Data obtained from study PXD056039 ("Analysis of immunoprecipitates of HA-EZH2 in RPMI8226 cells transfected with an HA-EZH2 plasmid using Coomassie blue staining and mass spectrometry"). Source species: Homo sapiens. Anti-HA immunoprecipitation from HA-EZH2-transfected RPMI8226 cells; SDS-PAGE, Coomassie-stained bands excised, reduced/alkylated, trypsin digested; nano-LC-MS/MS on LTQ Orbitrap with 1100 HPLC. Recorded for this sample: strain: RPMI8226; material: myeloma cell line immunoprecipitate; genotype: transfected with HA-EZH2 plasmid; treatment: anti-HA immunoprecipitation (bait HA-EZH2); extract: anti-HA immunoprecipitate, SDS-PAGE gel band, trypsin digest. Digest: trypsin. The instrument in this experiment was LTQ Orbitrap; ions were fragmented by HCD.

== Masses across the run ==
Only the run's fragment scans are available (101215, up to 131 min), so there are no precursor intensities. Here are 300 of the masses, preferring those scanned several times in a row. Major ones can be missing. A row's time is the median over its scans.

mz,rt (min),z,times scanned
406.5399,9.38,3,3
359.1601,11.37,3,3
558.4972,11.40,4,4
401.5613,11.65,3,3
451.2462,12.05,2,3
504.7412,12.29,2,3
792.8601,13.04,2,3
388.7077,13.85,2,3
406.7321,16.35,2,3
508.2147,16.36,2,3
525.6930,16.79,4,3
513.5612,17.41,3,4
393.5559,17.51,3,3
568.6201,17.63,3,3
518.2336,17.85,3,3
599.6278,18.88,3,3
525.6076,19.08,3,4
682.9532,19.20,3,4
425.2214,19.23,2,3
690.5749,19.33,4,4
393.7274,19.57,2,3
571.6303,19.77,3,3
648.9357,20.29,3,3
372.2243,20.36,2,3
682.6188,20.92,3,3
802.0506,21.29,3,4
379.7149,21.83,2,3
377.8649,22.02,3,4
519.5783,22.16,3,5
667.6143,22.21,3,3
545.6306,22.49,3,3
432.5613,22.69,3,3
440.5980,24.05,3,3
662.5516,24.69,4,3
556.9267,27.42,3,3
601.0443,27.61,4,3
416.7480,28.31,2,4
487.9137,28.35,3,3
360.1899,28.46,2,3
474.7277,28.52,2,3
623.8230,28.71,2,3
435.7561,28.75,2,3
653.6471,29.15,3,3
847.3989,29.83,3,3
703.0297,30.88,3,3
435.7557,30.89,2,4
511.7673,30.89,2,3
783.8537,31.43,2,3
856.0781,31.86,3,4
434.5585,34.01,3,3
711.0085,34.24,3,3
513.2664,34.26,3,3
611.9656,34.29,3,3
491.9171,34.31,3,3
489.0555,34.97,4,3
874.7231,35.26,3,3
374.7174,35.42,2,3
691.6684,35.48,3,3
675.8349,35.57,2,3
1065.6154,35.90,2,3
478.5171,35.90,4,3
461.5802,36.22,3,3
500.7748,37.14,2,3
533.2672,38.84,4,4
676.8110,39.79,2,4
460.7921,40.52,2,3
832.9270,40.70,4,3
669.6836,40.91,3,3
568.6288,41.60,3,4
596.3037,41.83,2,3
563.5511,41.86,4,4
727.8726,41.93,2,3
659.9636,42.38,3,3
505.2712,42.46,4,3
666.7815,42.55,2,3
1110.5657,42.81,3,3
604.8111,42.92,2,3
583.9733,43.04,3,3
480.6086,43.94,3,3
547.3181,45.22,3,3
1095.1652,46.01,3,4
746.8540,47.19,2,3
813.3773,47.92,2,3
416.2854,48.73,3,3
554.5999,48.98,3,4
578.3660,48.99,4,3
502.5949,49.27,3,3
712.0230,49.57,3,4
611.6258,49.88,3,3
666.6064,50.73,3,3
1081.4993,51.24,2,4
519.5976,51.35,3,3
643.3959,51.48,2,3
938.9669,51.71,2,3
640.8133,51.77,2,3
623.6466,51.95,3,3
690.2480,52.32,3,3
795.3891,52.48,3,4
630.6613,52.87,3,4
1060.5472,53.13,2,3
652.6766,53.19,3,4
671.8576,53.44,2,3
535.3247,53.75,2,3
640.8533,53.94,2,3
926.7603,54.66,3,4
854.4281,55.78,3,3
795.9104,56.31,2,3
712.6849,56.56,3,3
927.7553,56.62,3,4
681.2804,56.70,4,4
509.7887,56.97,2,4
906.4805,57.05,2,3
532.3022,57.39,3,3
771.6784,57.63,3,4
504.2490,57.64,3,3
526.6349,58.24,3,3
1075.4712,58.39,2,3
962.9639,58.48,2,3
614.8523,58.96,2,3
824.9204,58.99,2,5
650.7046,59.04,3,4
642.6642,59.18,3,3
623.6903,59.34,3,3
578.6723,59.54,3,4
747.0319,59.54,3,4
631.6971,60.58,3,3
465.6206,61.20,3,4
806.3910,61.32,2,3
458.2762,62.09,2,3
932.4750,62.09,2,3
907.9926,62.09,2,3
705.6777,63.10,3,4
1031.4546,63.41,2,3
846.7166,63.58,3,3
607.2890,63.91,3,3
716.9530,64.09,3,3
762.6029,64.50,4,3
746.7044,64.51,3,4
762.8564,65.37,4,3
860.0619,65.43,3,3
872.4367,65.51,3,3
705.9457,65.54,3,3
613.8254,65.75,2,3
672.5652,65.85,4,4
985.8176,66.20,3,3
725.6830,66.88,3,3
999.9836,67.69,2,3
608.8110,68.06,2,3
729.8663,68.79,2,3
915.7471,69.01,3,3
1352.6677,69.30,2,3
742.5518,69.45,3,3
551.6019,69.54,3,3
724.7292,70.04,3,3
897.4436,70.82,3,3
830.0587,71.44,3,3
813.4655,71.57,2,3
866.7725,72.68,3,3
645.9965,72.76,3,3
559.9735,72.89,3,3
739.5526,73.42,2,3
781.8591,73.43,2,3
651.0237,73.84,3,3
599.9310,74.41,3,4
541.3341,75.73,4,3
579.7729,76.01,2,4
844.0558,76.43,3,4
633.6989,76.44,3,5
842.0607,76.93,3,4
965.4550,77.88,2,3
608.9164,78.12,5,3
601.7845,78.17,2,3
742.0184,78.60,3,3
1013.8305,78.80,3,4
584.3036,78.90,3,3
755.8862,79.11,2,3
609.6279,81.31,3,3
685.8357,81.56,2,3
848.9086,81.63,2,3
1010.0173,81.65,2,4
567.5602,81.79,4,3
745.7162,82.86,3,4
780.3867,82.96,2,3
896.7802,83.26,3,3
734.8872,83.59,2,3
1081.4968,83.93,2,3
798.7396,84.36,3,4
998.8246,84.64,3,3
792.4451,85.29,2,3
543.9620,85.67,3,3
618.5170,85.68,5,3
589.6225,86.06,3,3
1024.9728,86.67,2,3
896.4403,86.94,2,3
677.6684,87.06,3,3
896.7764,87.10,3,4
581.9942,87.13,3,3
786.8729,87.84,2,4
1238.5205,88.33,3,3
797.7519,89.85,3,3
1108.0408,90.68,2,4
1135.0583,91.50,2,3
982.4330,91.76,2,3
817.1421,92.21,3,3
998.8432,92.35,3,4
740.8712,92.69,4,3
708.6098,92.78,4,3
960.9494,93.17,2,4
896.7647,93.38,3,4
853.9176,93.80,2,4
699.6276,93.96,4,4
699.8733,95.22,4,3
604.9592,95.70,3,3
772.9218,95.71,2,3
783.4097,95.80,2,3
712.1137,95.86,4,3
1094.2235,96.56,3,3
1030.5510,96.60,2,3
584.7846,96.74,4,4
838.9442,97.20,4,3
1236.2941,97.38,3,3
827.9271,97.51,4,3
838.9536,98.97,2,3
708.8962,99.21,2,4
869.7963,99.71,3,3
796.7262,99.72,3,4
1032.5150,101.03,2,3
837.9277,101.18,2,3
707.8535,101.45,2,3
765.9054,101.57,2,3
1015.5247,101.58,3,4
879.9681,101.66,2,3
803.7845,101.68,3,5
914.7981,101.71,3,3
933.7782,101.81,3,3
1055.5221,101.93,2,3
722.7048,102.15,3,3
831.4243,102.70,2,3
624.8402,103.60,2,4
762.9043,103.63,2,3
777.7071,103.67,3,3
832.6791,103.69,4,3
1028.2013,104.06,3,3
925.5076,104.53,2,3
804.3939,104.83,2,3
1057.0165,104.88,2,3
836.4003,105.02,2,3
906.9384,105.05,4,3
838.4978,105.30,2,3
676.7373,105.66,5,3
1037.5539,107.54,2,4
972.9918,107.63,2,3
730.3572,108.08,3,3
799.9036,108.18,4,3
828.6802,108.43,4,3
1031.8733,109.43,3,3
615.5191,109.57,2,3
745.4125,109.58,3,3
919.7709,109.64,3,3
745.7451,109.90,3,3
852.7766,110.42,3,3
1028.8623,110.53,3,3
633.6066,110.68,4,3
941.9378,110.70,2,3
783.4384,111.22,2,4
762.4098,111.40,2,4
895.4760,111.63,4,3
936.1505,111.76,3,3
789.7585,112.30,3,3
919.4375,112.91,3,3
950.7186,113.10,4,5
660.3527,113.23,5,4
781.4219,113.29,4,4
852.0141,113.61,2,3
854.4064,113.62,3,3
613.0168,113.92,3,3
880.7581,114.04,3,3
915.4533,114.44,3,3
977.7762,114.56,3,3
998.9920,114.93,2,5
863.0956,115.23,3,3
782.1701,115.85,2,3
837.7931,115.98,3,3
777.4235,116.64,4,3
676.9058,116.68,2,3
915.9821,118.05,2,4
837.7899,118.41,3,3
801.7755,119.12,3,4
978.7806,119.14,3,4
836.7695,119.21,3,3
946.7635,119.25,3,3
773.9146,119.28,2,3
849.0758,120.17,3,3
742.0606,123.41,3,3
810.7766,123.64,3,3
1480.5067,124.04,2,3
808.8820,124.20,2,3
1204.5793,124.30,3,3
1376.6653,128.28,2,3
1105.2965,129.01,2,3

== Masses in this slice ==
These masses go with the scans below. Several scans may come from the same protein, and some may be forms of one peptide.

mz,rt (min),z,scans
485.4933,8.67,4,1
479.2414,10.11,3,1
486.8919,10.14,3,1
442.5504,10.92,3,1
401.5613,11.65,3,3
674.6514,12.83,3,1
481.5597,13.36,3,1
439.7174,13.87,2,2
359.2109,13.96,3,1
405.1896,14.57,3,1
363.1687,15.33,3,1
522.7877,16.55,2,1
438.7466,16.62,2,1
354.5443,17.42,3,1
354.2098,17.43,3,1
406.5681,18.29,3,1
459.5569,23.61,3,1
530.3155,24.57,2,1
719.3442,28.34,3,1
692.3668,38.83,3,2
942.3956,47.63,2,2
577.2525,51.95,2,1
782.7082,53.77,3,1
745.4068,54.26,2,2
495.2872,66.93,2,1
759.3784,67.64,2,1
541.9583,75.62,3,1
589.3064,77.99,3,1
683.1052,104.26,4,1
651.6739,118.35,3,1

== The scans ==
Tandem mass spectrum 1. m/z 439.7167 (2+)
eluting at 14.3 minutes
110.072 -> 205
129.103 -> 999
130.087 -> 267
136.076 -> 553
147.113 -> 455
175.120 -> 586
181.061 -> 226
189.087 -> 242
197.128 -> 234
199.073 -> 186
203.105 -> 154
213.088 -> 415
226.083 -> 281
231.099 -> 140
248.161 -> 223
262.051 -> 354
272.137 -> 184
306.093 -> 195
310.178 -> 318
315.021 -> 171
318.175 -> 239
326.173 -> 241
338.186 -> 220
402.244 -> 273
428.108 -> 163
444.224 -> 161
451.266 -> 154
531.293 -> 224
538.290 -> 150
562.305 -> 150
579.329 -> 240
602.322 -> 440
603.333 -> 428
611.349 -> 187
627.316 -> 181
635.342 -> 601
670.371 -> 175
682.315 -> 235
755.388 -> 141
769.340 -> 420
Sequence: no confident match

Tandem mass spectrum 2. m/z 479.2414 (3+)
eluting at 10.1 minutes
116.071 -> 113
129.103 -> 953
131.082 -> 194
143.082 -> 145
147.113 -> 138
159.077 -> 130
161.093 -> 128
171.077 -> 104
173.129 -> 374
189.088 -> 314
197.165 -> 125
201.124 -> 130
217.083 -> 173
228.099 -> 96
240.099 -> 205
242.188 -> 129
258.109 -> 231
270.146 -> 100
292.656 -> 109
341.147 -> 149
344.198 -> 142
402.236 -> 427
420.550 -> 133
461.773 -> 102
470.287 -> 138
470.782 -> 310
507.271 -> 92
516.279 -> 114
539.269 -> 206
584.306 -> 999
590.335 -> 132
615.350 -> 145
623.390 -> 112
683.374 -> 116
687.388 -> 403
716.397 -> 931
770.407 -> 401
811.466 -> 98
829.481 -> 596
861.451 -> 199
Sequence: ASSLSESSPPKAM[Oxidation]K
Conf.: 90%
Peak identities:
* 129.10 = y1-H2O
* 687.39 = y6
* 539.27 = y10++
* 861.45 = y8
* 131.08 = a2
* 344.20 = y6++
* 147.11 = y1
* 590.34 = y5
* 159.08 = b2
* 623.39 = y6-CH4SO
* 228.10 = b3-H2O
* 507.27 = y10-CH4SO++

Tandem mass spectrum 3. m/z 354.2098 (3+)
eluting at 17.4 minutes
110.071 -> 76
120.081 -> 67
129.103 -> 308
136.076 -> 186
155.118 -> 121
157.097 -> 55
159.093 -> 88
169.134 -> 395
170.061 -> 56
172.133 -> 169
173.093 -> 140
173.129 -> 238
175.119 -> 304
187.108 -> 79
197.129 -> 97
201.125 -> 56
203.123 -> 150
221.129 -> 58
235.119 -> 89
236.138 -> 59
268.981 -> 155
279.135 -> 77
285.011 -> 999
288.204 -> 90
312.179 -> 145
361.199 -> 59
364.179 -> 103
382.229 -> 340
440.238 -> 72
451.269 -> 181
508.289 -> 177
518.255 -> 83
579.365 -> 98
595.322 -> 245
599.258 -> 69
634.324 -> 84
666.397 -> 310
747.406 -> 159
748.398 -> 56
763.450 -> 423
Sequence: TPVPSKYIR
Conf.: 99%
Peak identities:
* 763.45 = y6
* 382.23 = y6++
* 666.40 = y5
* 175.12 = y1
* 136.08 = imm. Y
* 451.27 = y3
* 579.37 = y4
* 288.20 = y2

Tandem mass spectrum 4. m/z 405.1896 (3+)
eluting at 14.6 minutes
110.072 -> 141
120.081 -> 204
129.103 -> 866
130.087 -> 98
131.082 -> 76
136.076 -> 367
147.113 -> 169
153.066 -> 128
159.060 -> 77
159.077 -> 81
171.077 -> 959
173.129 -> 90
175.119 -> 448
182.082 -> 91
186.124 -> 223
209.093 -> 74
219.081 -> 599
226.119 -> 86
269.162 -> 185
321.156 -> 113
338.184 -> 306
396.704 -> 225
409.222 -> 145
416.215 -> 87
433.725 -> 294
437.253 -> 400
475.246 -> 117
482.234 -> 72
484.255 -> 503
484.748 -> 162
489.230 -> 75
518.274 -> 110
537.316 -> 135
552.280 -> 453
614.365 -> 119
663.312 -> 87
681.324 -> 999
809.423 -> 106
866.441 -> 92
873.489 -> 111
Sequence: DMTGKEDVYR
Conf.: 99%
Peak identities:
* 681.32 = y5
* 219.08 = a2
* 552.28 = y4
* 175.12 = y1
* 437.25 = y3
* 136.08 = imm. Y
* 338.18 = y2
* 433.73 = y7++
* 396.70 = y6-NH3++
* 186.12 = internal-GK
* 475.25 = y8-H2O++
* 321.16 = y2-NH3
* 809.42 = y6
* 866.44 = y7
* 416.22 = internal-TGKE
* 663.31 = y5-H2O
* 159.08 = internal-TG
* 131.08 = internal-TG-CO

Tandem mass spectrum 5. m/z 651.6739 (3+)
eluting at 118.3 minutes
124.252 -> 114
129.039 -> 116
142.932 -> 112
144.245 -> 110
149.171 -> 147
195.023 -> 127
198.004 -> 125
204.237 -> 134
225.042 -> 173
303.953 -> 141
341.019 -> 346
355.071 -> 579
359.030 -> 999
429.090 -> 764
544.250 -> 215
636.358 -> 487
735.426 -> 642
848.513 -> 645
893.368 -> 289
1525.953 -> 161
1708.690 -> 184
Sequence: EM[Oxidation]ATISEDVIIVTSSLTK
Conf.: 60%
Other candidates: something else (confidence 40%)
Peak identities:
* 848.51 = y8
* 735.43 = y7
* 636.36 = y6
* 893.37 = b8
* 544.25 = b5-H2O

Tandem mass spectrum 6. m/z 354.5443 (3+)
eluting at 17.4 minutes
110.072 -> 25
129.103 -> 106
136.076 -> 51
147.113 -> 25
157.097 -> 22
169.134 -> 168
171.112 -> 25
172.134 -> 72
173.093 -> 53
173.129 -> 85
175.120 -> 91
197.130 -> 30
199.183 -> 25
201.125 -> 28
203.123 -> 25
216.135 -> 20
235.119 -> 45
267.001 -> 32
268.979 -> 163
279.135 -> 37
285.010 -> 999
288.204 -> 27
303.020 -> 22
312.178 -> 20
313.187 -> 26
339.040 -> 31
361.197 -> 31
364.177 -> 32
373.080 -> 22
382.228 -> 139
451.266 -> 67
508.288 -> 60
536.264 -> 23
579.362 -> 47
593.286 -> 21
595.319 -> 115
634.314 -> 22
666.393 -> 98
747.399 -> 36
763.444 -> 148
Sequence: TPVPSKYIR selected as M+1
Conf.: 99%
Peak identities:
* 763.44 = y6
* 382.23 = y6++
* 666.39 = y5
* 175.12 = y1
* 451.27 = y3
* 136.08 = imm. Y
* 579.36 = y4
* 288.20 = y2
* 313.19 = internal-PSK
* 171.11 = a2

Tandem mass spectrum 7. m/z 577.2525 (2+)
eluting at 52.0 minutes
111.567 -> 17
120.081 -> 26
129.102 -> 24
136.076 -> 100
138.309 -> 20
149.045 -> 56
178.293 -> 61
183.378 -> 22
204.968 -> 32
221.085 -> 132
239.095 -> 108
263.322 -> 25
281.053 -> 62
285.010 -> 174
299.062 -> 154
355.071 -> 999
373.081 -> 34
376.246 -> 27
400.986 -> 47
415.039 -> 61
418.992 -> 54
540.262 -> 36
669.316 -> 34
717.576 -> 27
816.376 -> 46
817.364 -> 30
Sequence: SSYFEAM[Oxidation]FR
Conf.: 90%
Peak identities:
* 136.08 = imm. Y
* 816.38 = y6
* 540.26 = y4
* 669.32 = y5
* 120.08 = imm. F

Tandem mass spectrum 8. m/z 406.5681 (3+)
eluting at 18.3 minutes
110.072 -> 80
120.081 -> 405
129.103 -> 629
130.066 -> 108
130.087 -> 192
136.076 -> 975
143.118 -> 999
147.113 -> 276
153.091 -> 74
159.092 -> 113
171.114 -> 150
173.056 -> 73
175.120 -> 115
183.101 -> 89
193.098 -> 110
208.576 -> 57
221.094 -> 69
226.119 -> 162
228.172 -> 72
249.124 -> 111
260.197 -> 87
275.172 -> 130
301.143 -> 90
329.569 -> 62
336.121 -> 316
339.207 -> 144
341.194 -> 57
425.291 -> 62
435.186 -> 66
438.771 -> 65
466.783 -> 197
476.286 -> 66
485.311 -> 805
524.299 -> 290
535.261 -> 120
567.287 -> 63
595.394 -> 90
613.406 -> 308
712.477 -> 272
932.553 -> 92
Sequence: AVDGYVKPQIK
Conf.: 99%
Peak identities:
* 143.12 = a2
* 136.08 = imm. Y
* 485.31 = y4
* 129.10 = y1-H2O
* 336.12 = internal-DGY
* 613.41 = y5
* 524.30 = y9++
* 147.11 = y1
* 712.48 = y6
* 466.78 = y8++
* 130.09 = y1-NH3
* 226.12 = internal-PQ
* 171.11 = b2
* 339.21 = internal-PQI
* 193.10 = internal-GY-CO
* 932.55 = y8
* 260.20 = y2
* 173.06 = internal-DG
* 228.17 = internal-VK
* 221.09 = internal-GY
* 435.19 = internal-VDGY

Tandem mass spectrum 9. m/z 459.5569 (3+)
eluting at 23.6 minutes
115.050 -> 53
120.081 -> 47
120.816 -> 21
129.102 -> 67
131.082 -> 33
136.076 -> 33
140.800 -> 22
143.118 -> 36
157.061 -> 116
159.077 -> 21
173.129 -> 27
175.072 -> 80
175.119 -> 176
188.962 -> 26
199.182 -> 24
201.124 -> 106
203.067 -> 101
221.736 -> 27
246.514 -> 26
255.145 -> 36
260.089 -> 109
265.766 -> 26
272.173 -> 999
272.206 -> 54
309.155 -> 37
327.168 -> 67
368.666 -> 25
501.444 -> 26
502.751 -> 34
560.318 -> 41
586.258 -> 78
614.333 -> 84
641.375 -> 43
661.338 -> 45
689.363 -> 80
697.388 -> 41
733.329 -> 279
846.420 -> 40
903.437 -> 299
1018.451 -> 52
Sequence: SDGLFAQDRDPR
Conf.: 70%
Other candidates: something else (confidence 30%)
Peak identities:
* 272.17 = y2
* 175.12 = y1
* 260.09 = b3
* 203.07 = b2
* 175.07 = a2
* 120.08 = imm. F
* 255.15 = y2-NH3
* 502.75 = y8++

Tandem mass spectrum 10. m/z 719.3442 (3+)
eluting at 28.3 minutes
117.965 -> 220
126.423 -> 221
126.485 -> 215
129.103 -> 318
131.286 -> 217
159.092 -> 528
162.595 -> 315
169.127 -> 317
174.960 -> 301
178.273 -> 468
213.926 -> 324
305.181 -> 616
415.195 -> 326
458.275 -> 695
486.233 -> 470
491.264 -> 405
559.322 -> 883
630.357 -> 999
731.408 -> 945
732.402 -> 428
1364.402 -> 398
Sequence: EAGLSQSHDDLSNATATPSVR
Conf.: 60%
Other candidates: something else (confidence 40%)
Peak identities:
* 630.36 = y6
* 731.41 = y7
* 559.32 = y5
* 458.28 = y4

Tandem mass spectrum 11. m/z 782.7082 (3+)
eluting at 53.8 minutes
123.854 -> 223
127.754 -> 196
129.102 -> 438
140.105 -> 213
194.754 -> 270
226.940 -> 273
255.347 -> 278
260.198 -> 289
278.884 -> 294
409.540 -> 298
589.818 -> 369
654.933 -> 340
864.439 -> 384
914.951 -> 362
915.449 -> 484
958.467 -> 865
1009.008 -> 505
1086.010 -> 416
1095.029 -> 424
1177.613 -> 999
Sequence: GTGNTSTDGSYKPSFLTDQELK
Conf.: 90%
Peak identities:
* 1177.61 = y10
* 958.47 = y17++
* 1009.01 = y18++
* 915.45 = y16++ isotope
* 129.10 = y1-H2O
* 1086.01 = y20-NH3++
* 864.44 = y15++
* 914.95 = y16++
* 260.20 = y2

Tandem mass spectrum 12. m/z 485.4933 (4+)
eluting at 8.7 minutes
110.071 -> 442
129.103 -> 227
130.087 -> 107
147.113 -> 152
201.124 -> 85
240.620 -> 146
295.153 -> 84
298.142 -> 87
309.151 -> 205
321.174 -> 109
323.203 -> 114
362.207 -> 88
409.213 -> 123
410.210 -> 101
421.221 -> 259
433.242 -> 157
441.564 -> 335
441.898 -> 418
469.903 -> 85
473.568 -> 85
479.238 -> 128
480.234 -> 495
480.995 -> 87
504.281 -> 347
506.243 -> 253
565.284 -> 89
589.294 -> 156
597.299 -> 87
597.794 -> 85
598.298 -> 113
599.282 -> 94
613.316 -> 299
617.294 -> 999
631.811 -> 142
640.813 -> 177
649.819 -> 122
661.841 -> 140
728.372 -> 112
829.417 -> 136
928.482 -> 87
Sequence: HRADHPPAEVTSHAASGAK
Conf.: 99%
Peak identities:
* 617.29 = b5
* 480.23 = b4
* 110.07 = imm. H
* 441.90 = y14+++ isotope
* 504.28 = y6
* 441.56 = y14+++
* 613.32 = y13++
* 506.24 = b9++
* 129.10 = y1-H2O
* 309.15 = b5++
* 640.81 = b12-H2O++
* 433.24 = y5
* 589.29 = a5
* 147.11 = y1
* 240.62 = b4++
* 661.84 = y14++
* 829.42 = y9
* 479.24 = b13+++
* 409.21 = y13+++
* 649.82 = b12++
* 598.30 = b11-NH3++ isotope
* 728.37 = y8
* 321.17 = y7++
* 130.09 = y1-NH3
* 599.28 = b5-H2O
* 362.21 = y4
* 928.48 = y10
* 597.30 = b11-H2O++
* 481.00 = precursor-H2O++++
* 298.14 = internal-PAE
* 597.79 = b11-NH3++
* 201.12 = y2-NH3

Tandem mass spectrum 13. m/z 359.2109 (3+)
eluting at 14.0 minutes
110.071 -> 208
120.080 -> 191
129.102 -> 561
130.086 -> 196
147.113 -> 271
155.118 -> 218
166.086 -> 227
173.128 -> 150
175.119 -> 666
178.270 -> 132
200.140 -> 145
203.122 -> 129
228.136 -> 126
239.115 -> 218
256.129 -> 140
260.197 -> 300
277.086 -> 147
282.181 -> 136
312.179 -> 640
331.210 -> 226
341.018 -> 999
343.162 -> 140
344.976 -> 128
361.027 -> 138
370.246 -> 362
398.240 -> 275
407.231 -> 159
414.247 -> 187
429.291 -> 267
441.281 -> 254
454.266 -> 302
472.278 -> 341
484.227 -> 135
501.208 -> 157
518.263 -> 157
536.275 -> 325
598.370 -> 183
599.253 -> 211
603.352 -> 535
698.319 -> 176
Sequence: AKVAAVEM[Oxidation]LK
Conf.: 99%
Peak identities:
* 129.10 = y1-H2O
* 370.25 = b4
* 472.28 = y4-CH4SO
* 536.28 = y4
* 260.20 = y2
* 147.11 = y1
* 441.28 = b5
* 130.09 = y1-NH3
* 407.23 = y3
* 518.26 = y4-H2O
* 200.14 = b2
* 282.18 = b3-NH3

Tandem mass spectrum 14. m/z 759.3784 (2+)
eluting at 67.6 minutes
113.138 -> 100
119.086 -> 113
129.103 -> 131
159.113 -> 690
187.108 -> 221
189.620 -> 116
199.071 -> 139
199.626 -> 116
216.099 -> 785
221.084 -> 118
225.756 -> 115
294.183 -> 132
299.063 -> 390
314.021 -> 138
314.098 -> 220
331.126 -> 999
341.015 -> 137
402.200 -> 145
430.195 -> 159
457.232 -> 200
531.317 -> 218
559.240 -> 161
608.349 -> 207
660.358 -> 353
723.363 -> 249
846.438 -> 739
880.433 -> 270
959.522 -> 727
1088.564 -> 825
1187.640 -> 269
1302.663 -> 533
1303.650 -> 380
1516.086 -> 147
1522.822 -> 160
Sequence: SQDVELWEGEVVK
Conf.: 99%
Peak identities:
* 331.13 = b3
* 1088.56 = y9
* 216.10 = b2
* 846.44 = y7
* 959.52 = y8
* 1302.66 = y11
* 660.36 = y6
* 1187.64 = y10
* 314.10 = b3-NH3
* 531.32 = y5
* 457.23 = internal-DVEL
* 559.24 = b5
* 430.20 = b4
* 402.20 = a4
* 199.07 = b2-NH3
* 129.10 = y1-H2O

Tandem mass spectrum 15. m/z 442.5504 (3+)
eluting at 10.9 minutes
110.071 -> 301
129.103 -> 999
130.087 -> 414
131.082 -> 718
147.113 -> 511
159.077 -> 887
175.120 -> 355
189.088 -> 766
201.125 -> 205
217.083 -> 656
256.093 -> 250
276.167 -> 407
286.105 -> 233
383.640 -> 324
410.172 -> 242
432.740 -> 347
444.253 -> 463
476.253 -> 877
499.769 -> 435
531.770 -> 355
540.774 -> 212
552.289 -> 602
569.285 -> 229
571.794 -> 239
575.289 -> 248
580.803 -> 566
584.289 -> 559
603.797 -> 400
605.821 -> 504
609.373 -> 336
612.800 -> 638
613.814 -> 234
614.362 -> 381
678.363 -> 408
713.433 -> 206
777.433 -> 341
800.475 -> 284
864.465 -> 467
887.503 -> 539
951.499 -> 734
Sequence: TGSESSVDRLM[Oxidation]K
Conf.: 99%
Peak identities:
* 129.10 = y1-H2O
* 159.08 = b2
* 476.25 = y8++
* 189.09 = internal-SE-CO
* 951.50 = y8
* 131.08 = a2
* 217.08 = internal-SE
* 612.80 = y11++
* 552.29 = y10-CH4SO++
* 580.80 = y11-CH4SO++
* 584.29 = y10++
* 887.50 = y8-CH4SO
* 147.11 = y1
* 864.47 = y7
* 444.25 = y8-CH4SO++
* 130.09 = y1-NH3
* 678.36 = y5
* 603.80 = y11-H2O++
* 614.36 = y5-CH4SO
* 531.77 = y9-H2O++
* 432.74 = y7++
* 777.43 = y6
* 575.29 = y10-H2O++
* 540.77 = y9++
* 713.43 = y6-CH4SO

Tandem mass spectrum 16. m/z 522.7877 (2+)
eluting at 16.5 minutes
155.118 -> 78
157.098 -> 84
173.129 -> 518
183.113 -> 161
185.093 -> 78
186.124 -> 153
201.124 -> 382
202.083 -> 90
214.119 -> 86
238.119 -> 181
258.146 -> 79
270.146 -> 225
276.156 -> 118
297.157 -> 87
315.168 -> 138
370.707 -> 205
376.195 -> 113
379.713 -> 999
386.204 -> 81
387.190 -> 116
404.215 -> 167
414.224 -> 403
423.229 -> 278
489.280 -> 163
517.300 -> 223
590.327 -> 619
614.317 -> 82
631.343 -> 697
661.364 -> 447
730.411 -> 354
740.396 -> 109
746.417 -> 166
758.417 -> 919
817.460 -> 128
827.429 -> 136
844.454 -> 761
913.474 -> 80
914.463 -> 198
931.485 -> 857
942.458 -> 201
Sequence: LSNVNLQEK
Conf.: 99%
Peak identities:
* 931.49 = y8
* 844.45 = y7
* 631.34 = y5
* 173.13 = a2
* 201.12 = b2
* 730.41 = y6
* 517.30 = y4
* 914.46 = y8-NH3
* 404.22 = y3
* 183.11 = b2-H2O
* 186.12 = internal-NV-CO
* 315.17 = b3
* 827.43 = y7-NH3
* 276.16 = y2
* 387.19 = y3-NH3
* 202.08 = internal-SN
* 297.16 = b3-H2O
* 214.12 = internal-NV
* 614.32 = y5-NH3
* 386.20 = y3-H2O
* 913.47 = y8-H2O
* 258.15 = y2-H2O
Another precursor seems to contribute: LSSPATLNSR, 2+, precursor 523.29. Ions: y3 376.20, y4 489.28, y5 590.33, y6 661.36, y7 758.42

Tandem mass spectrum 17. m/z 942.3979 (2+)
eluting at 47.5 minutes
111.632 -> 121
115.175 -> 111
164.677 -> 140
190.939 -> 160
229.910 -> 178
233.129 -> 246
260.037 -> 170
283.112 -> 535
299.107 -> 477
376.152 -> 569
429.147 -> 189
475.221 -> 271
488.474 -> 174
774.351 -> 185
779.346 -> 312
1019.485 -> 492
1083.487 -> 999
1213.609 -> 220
Sequence: none found

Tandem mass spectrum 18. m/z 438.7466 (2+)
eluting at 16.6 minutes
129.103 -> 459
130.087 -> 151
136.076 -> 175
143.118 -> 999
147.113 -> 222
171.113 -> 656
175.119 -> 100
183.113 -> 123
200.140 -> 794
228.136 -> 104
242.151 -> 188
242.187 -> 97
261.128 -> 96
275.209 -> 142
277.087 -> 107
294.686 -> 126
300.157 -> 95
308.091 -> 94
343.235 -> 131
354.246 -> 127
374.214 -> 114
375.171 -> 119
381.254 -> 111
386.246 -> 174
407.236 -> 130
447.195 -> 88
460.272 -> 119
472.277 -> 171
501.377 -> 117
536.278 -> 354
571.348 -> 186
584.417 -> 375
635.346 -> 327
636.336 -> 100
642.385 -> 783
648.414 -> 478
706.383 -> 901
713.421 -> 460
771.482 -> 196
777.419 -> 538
Relative to scan 13, this peptide measures about 199.13 Da lighter. Shared peaks include that scan's y1, y3 and y4. Shifted by that mass: that scan's b4 to 171.11 (b2 here), b5 to 242.15 (b3 here).
Sequence: VAAVEM[Oxidation]LK
Conf.: 99%
Peak identities:
* 143.12 = a2
* 706.38 = y6
* 642.39 = y6-CH4SO
* 171.11 = b2
* 777.42 = y7
* 713.42 = y7-CH4SO
* 129.10 = y1-H2O
* 536.28 = y4
* 635.35 = y5
* 147.11 = y1
* 242.15 = b3
* 571.35 = y5-CH4SO
* 472.28 = y4-CH4SO
* 130.09 = y1-NH3
* 343.24 = y3-CH4SO
* 407.24 = y3
* 277.09 = internal-EM[Oxidation]
* 242.19 = y2-H2O
* 261.13 = internal-M[Oxidation]L
* 300.16 = internal-AVE
* 447.20 = internal-AVEM[Oxidation]

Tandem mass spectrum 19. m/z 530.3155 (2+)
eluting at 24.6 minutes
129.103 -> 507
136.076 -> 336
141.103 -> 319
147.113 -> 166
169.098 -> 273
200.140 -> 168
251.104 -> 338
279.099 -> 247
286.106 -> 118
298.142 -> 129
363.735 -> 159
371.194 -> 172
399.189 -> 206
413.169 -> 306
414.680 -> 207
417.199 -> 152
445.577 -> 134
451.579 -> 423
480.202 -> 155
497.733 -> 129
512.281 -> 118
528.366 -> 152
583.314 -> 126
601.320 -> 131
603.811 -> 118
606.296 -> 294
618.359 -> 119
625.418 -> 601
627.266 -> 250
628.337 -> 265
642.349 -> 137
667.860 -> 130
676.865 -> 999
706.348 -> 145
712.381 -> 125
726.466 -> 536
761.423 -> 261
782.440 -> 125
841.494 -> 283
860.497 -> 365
Sequence: AKVAAVEMLK
Conf.: 90%
Peak identities:
* 129.10 = y1-H2O
* 860.50 = y8
* 761.42 = y7
* 200.14 = b2
* 147.11 = y1

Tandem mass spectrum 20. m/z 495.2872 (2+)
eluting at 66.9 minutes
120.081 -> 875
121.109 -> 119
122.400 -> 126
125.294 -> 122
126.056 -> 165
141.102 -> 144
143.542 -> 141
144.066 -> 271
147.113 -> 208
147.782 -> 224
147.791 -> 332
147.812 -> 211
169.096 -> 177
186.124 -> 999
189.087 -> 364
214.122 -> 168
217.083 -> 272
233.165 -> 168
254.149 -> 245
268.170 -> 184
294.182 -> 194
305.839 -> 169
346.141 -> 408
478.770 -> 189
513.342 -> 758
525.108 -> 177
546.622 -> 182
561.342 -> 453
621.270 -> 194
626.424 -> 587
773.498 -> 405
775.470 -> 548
Sequence: DTFLGPVLK
Conf.: 80%
Other candidates: something else (confidence 20%)
Peak identities:
* 120.08 = imm. F
* 513.34 = y5
* 626.42 = y6
* 346.14 = b3-H2O
* 773.50 = y7
* 189.09 = a2
* 217.08 = b2
* 147.11 = y1
* 268.17 = internal-LGP

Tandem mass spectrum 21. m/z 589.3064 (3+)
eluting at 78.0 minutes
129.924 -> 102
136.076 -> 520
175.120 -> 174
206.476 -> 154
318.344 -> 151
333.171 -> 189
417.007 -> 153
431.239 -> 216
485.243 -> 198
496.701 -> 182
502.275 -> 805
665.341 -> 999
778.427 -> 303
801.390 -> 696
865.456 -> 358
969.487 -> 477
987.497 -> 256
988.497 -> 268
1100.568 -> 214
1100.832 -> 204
Sequence: unassigned

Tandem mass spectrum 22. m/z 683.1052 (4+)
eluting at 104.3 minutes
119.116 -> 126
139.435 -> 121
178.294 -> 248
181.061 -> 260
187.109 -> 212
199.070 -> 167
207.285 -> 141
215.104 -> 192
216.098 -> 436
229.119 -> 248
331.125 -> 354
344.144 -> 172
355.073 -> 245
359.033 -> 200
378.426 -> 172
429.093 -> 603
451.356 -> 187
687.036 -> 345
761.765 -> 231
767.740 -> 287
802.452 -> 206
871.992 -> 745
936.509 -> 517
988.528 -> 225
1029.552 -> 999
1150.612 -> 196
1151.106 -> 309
Sequence: SQDVELWEGEVVKELSVEEQIKR
Conf.: 90%
Peak identities:
* 1029.55 = y17++
* 871.99 = y15++
* 936.51 = y16++
* 216.10 = b2
* 331.13 = b3
* 1151.11 = y19++ isotope
* 229.12 = internal-VE
* 988.53 = y8
* 187.11 = internal-SV
* 802.45 = y6
* 1150.61 = y19++
* 215.10 = internal-DV
* 344.14 = internal-DVE
* 199.07 = b2-NH3
* 139.44 = y3+++

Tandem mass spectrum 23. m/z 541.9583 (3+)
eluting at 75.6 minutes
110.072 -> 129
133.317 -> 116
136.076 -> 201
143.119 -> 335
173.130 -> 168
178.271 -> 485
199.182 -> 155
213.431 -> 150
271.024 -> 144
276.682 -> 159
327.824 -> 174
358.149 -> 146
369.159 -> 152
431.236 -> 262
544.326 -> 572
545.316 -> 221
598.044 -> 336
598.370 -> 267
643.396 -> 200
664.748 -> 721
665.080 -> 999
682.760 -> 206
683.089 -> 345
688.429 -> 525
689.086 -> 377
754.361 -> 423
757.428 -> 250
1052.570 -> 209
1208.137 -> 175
Sequence: DRATFYLNVLQQR
Conf.: 90%
Peak identities:
* 544.33 = y4
* 754.36 = b6
* 431.24 = y3
* 136.08 = imm. Y
* 643.40 = y5

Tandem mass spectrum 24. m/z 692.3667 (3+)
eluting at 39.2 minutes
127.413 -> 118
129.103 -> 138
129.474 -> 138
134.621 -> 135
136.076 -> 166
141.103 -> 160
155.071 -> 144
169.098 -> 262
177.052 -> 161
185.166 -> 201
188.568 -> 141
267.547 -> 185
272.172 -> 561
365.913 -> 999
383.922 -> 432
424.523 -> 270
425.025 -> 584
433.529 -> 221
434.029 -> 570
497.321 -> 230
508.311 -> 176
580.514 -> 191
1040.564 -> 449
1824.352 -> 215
Sequence: none found

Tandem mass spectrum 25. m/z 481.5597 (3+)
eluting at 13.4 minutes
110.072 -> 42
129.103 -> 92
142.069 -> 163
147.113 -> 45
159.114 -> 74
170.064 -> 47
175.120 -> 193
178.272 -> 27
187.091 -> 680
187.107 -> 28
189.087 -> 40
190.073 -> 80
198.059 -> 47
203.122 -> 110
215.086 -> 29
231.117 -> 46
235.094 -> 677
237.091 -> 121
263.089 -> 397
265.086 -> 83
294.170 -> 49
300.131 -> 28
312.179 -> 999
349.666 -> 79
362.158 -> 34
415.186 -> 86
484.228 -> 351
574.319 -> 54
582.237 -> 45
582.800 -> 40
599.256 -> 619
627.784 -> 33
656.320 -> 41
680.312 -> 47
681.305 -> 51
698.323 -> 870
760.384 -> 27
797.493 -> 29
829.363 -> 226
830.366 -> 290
Sequence: MM[Oxidation]FEKGEPTQTK
Conf.: 80%
Other candidates: M[Oxidation]MFEKGEPTQTK (confidence 10%)
Peak identities (first sequence):
* 129.10 = y1-H2O
* 574.32 = y5
* 147.11 = y1
* 656.32 = y11++
* 582.80 = y10++
* 215.09 = b2-CH4SO
* 760.38 = y7

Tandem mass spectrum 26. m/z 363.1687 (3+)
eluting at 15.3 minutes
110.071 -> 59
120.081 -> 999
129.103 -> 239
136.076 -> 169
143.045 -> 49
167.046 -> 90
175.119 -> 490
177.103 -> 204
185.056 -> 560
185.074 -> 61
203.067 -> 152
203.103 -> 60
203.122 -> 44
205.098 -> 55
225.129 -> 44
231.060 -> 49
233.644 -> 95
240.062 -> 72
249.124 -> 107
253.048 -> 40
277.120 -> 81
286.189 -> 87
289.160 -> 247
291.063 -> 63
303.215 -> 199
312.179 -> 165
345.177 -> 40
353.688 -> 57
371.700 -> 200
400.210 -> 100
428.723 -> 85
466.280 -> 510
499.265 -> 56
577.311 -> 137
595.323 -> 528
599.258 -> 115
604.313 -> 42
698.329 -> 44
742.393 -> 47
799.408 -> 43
Sequence: DDGGFEYKR selected as M+1
Conf.: 99%
Peak identities:
* 120.08 = imm. F
* 595.32 = y4
* 466.28 = y3
* 175.12 = y1
* 289.16 = y4-H2O++
* 177.10 = internal-GF-CO
* 371.70 = y5++
* 303.22 = y2
* 136.08 = imm. Y
* 203.07 = a2
* 577.31 = y4-H2O
* 249.12 = internal-FE-CO
* 400.21 = y6++
* 233.64 = y3++
* 286.19 = y2-NH3
* 428.72 = y7++
* 277.12 = internal-FE
* 205.10 = internal-GF
* 231.06 = b2
* 742.39 = y5
* 225.13 = y3-NH3++
* 799.41 = y6

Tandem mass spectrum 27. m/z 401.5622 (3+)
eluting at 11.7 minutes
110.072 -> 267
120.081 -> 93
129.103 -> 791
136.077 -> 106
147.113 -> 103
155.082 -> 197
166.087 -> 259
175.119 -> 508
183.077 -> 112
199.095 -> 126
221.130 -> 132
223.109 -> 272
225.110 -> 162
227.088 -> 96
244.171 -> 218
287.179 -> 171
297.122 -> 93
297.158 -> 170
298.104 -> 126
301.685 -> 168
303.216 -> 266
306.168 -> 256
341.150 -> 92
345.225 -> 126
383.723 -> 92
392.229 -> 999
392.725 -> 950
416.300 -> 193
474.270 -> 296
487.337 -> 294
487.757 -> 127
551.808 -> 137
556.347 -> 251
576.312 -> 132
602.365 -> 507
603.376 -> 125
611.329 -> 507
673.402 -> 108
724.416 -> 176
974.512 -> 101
Sequence: VKSYIHEVAR selected as M+1
Conf.: 99%
Peak identities:
* 175.12 = y1
* 611.33 = y5
* 474.27 = y4
* 110.07 = imm. H
* 306.17 = y5++
* 724.42 = y6
* 287.18 = b5-H2O++
* 551.81 = y9++
* 487.76 = y8++
* 345.23 = y3
* 136.08 = imm. Y
* 974.51 = y8

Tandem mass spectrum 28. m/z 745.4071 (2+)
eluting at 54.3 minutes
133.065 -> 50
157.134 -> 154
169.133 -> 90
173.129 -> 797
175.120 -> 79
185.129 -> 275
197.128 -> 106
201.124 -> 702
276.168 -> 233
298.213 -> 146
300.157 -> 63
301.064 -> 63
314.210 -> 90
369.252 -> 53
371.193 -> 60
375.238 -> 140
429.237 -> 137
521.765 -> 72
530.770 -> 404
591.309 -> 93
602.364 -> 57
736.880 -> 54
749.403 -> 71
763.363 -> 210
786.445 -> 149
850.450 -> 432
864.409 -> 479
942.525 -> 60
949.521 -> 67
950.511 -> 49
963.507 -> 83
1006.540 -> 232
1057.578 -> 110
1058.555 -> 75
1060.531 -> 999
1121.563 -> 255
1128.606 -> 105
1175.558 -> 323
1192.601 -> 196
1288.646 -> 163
Sequence: LALADGVTM[Oxidation]QVTVR
Conf.: 99%
Peak identities:
* 850.45 = y7
* 185.13 = b2
* 1121.56 = y10
* 1006.54 = y9
* 1192.60 = y11
* 157.13 = a2
* 786.45 = y7-CH4SO
* 298.21 = b3
* 375.24 = y3
* 1128.61 = y11-CH4SO
* 175.12 = y1
* 749.40 = y6
* 949.52 = y8
* 300.16 = internal-LAD
* 371.19 = internal-ALAD
* 602.36 = y5
* 369.25 = b4
Another precursor seems to contribute: TVLDPVTGDLSDTR, 2+, precursor 744.88. Ions: b2 201.12, y2 276.17, b3 314.21, b4 429.24, y5 591.31, y7 763.36, y8 864.41, y10 1060.53, y11 1175.56, y12 1288.65

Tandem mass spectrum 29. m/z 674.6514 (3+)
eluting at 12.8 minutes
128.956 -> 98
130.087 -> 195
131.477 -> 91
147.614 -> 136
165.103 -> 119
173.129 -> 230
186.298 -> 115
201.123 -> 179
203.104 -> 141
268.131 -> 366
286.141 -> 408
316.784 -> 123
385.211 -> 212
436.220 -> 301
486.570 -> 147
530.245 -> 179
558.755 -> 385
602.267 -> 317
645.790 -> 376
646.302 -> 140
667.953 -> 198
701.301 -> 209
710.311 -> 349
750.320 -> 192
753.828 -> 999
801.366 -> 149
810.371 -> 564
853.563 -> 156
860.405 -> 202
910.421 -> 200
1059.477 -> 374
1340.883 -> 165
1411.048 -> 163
Sequence: TTTVLSESSGPSNTSHSSSR
Conf.: 90%
Peak identities:
* 753.83 = y15++
* 810.37 = y16++
* 286.14 = b3-H2O
* 558.76 = y11++
* 645.79 = y13++
* 1059.48 = y10
* 710.31 = y14++
* 602.27 = y12++
* 436.22 = y4
* 173.13 = internal-TV-CO
* 385.21 = b4-H2O
* 701.30 = y14-H2O++
* 910.42 = y18++
* 201.12 = internal-TV
* 530.25 = y10++
* 801.37 = y16-H2O++
* 203.10 = b2

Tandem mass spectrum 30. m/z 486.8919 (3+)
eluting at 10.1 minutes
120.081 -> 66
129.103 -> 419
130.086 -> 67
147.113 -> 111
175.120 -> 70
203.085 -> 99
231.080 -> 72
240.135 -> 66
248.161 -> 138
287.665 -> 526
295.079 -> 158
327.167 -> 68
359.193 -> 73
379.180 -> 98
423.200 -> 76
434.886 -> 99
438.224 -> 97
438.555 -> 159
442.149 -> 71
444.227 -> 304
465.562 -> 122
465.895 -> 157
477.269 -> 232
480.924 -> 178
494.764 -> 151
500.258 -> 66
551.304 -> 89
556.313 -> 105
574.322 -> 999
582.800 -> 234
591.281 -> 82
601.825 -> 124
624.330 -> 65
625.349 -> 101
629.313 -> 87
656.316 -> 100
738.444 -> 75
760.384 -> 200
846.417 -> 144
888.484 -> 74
Sequence: M[Oxidation]M[Oxidation]FEKGEPTQTK
Conf.: 99%
Peak identities:
* 574.32 = y5
* 287.67 = y5++
* 129.10 = y1-H2O
* 582.80 = y10++
* 477.27 = y4
* 760.38 = y7
* 295.08 = b2
* 465.90 = precursor-CH4SO+++ isotope
* 248.16 = y2
* 465.56 = precursor-CH4SO+++
* 147.11 = y1
* 556.31 = y5-H2O
* 656.32 = y11++
* 888.48 = y8
* 359.19 = y3-NH3
* 231.08 = b2-CH4SO
* 442.15 = b3
* 327.17 = internal-PTQ
* 130.09 = y1-NH3
* 500.26 = y9-H2O++
* 120.08 = imm. F

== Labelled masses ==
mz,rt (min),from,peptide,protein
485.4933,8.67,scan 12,HRADHPPAEVTSHAASGAK,LIMA1
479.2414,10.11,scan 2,ASSLSESSPPKAM[Oxidation]K,LIMA1
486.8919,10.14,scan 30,M[Oxidation]M[Oxidation]FEKGEPTQTK,LIMA1
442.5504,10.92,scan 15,TGSESSVDRLM[Oxidation]K,COPG2
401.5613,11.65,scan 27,VKSYIHEVAR selected as M+1,MYO1D
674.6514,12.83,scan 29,TTTVLSESSGPSNTSHSSSR,C2CD2L
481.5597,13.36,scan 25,MM[Oxidation]FEKGEPTQTK (site uncertain),LIMA1
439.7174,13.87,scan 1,unknown,-
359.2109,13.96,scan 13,AKVAAVEM[Oxidation]LK,MYO1D
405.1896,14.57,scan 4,DMTGKEDVYR,COPG2
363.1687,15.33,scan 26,DDGGFEYKR selected as M+1,COPG2
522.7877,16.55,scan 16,LSNVNLQEK,NOC2L
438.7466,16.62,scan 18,VAAVEM[Oxidation]LK,MYO1D
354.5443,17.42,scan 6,TPVPSKYIR selected as M+1,COPG2
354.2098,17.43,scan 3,TPVPSKYIR,COPG2
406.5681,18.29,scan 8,AVDGYVKPQIK,STAT5B (or a close relative)
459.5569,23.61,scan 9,SDGLFAQDRDPR (uncertain),"ARNT, if the peptide is right"
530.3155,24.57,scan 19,AKVAAVEMLK,MYO1D
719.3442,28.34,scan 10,EAGLSQSHDDLSNATATPSVR (uncertain),"C2CD2L, if the peptide is right"
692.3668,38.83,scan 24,unknown,-
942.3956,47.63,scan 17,unknown,-
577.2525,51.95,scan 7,SSYFEAM[Oxidation]FR,LZTR1
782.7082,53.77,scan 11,GTGNTSTDGSYKPSFLTDQELK,ARNT
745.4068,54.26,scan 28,LALADGVTM[Oxidation]QVTVR,COPG2
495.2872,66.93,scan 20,DTFLGPVLK (uncertain),"NOC2L, if the peptide is right"
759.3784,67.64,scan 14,SQDVELWEGEVVK,LIMA1
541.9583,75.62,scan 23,DRATFYLNVLQQR,COPG2
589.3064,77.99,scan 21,unknown,-
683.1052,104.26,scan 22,SQDVELWEGEVVKELSVEEQIKR,LIMA1
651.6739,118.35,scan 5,EM[Oxidation]ATISEDVIIVTSSLTK (uncertain),"COPG2, if the peptide is right"

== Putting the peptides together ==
- Scans 2, 12, 14, 22, 25 and 30: 5 peptides of LIM domain and actin-binding protein 1 (LIMA1, Q9UHB6). These scans cover residues 99-117, 199-210, 367-380 and 726-748 of its 759 residues.
- Scans 3, 4, 6, 15, 23, 26 and 28: 6 peptides of Coatomer subunit gamma-2 (COPG2, Q9UBF2). These scans cover residues 112-121, 351-362, 407-415, 466-474, 526-538 and 843-856 of its 871 residues. Scan 5 may belong here too.
- Scans 13, 18, 19 and 27: 3 peptides of Unconventional myosin-Id (MYO1D, O94832). These scans cover residues 736-745 and 802-811 of its 1006 residues.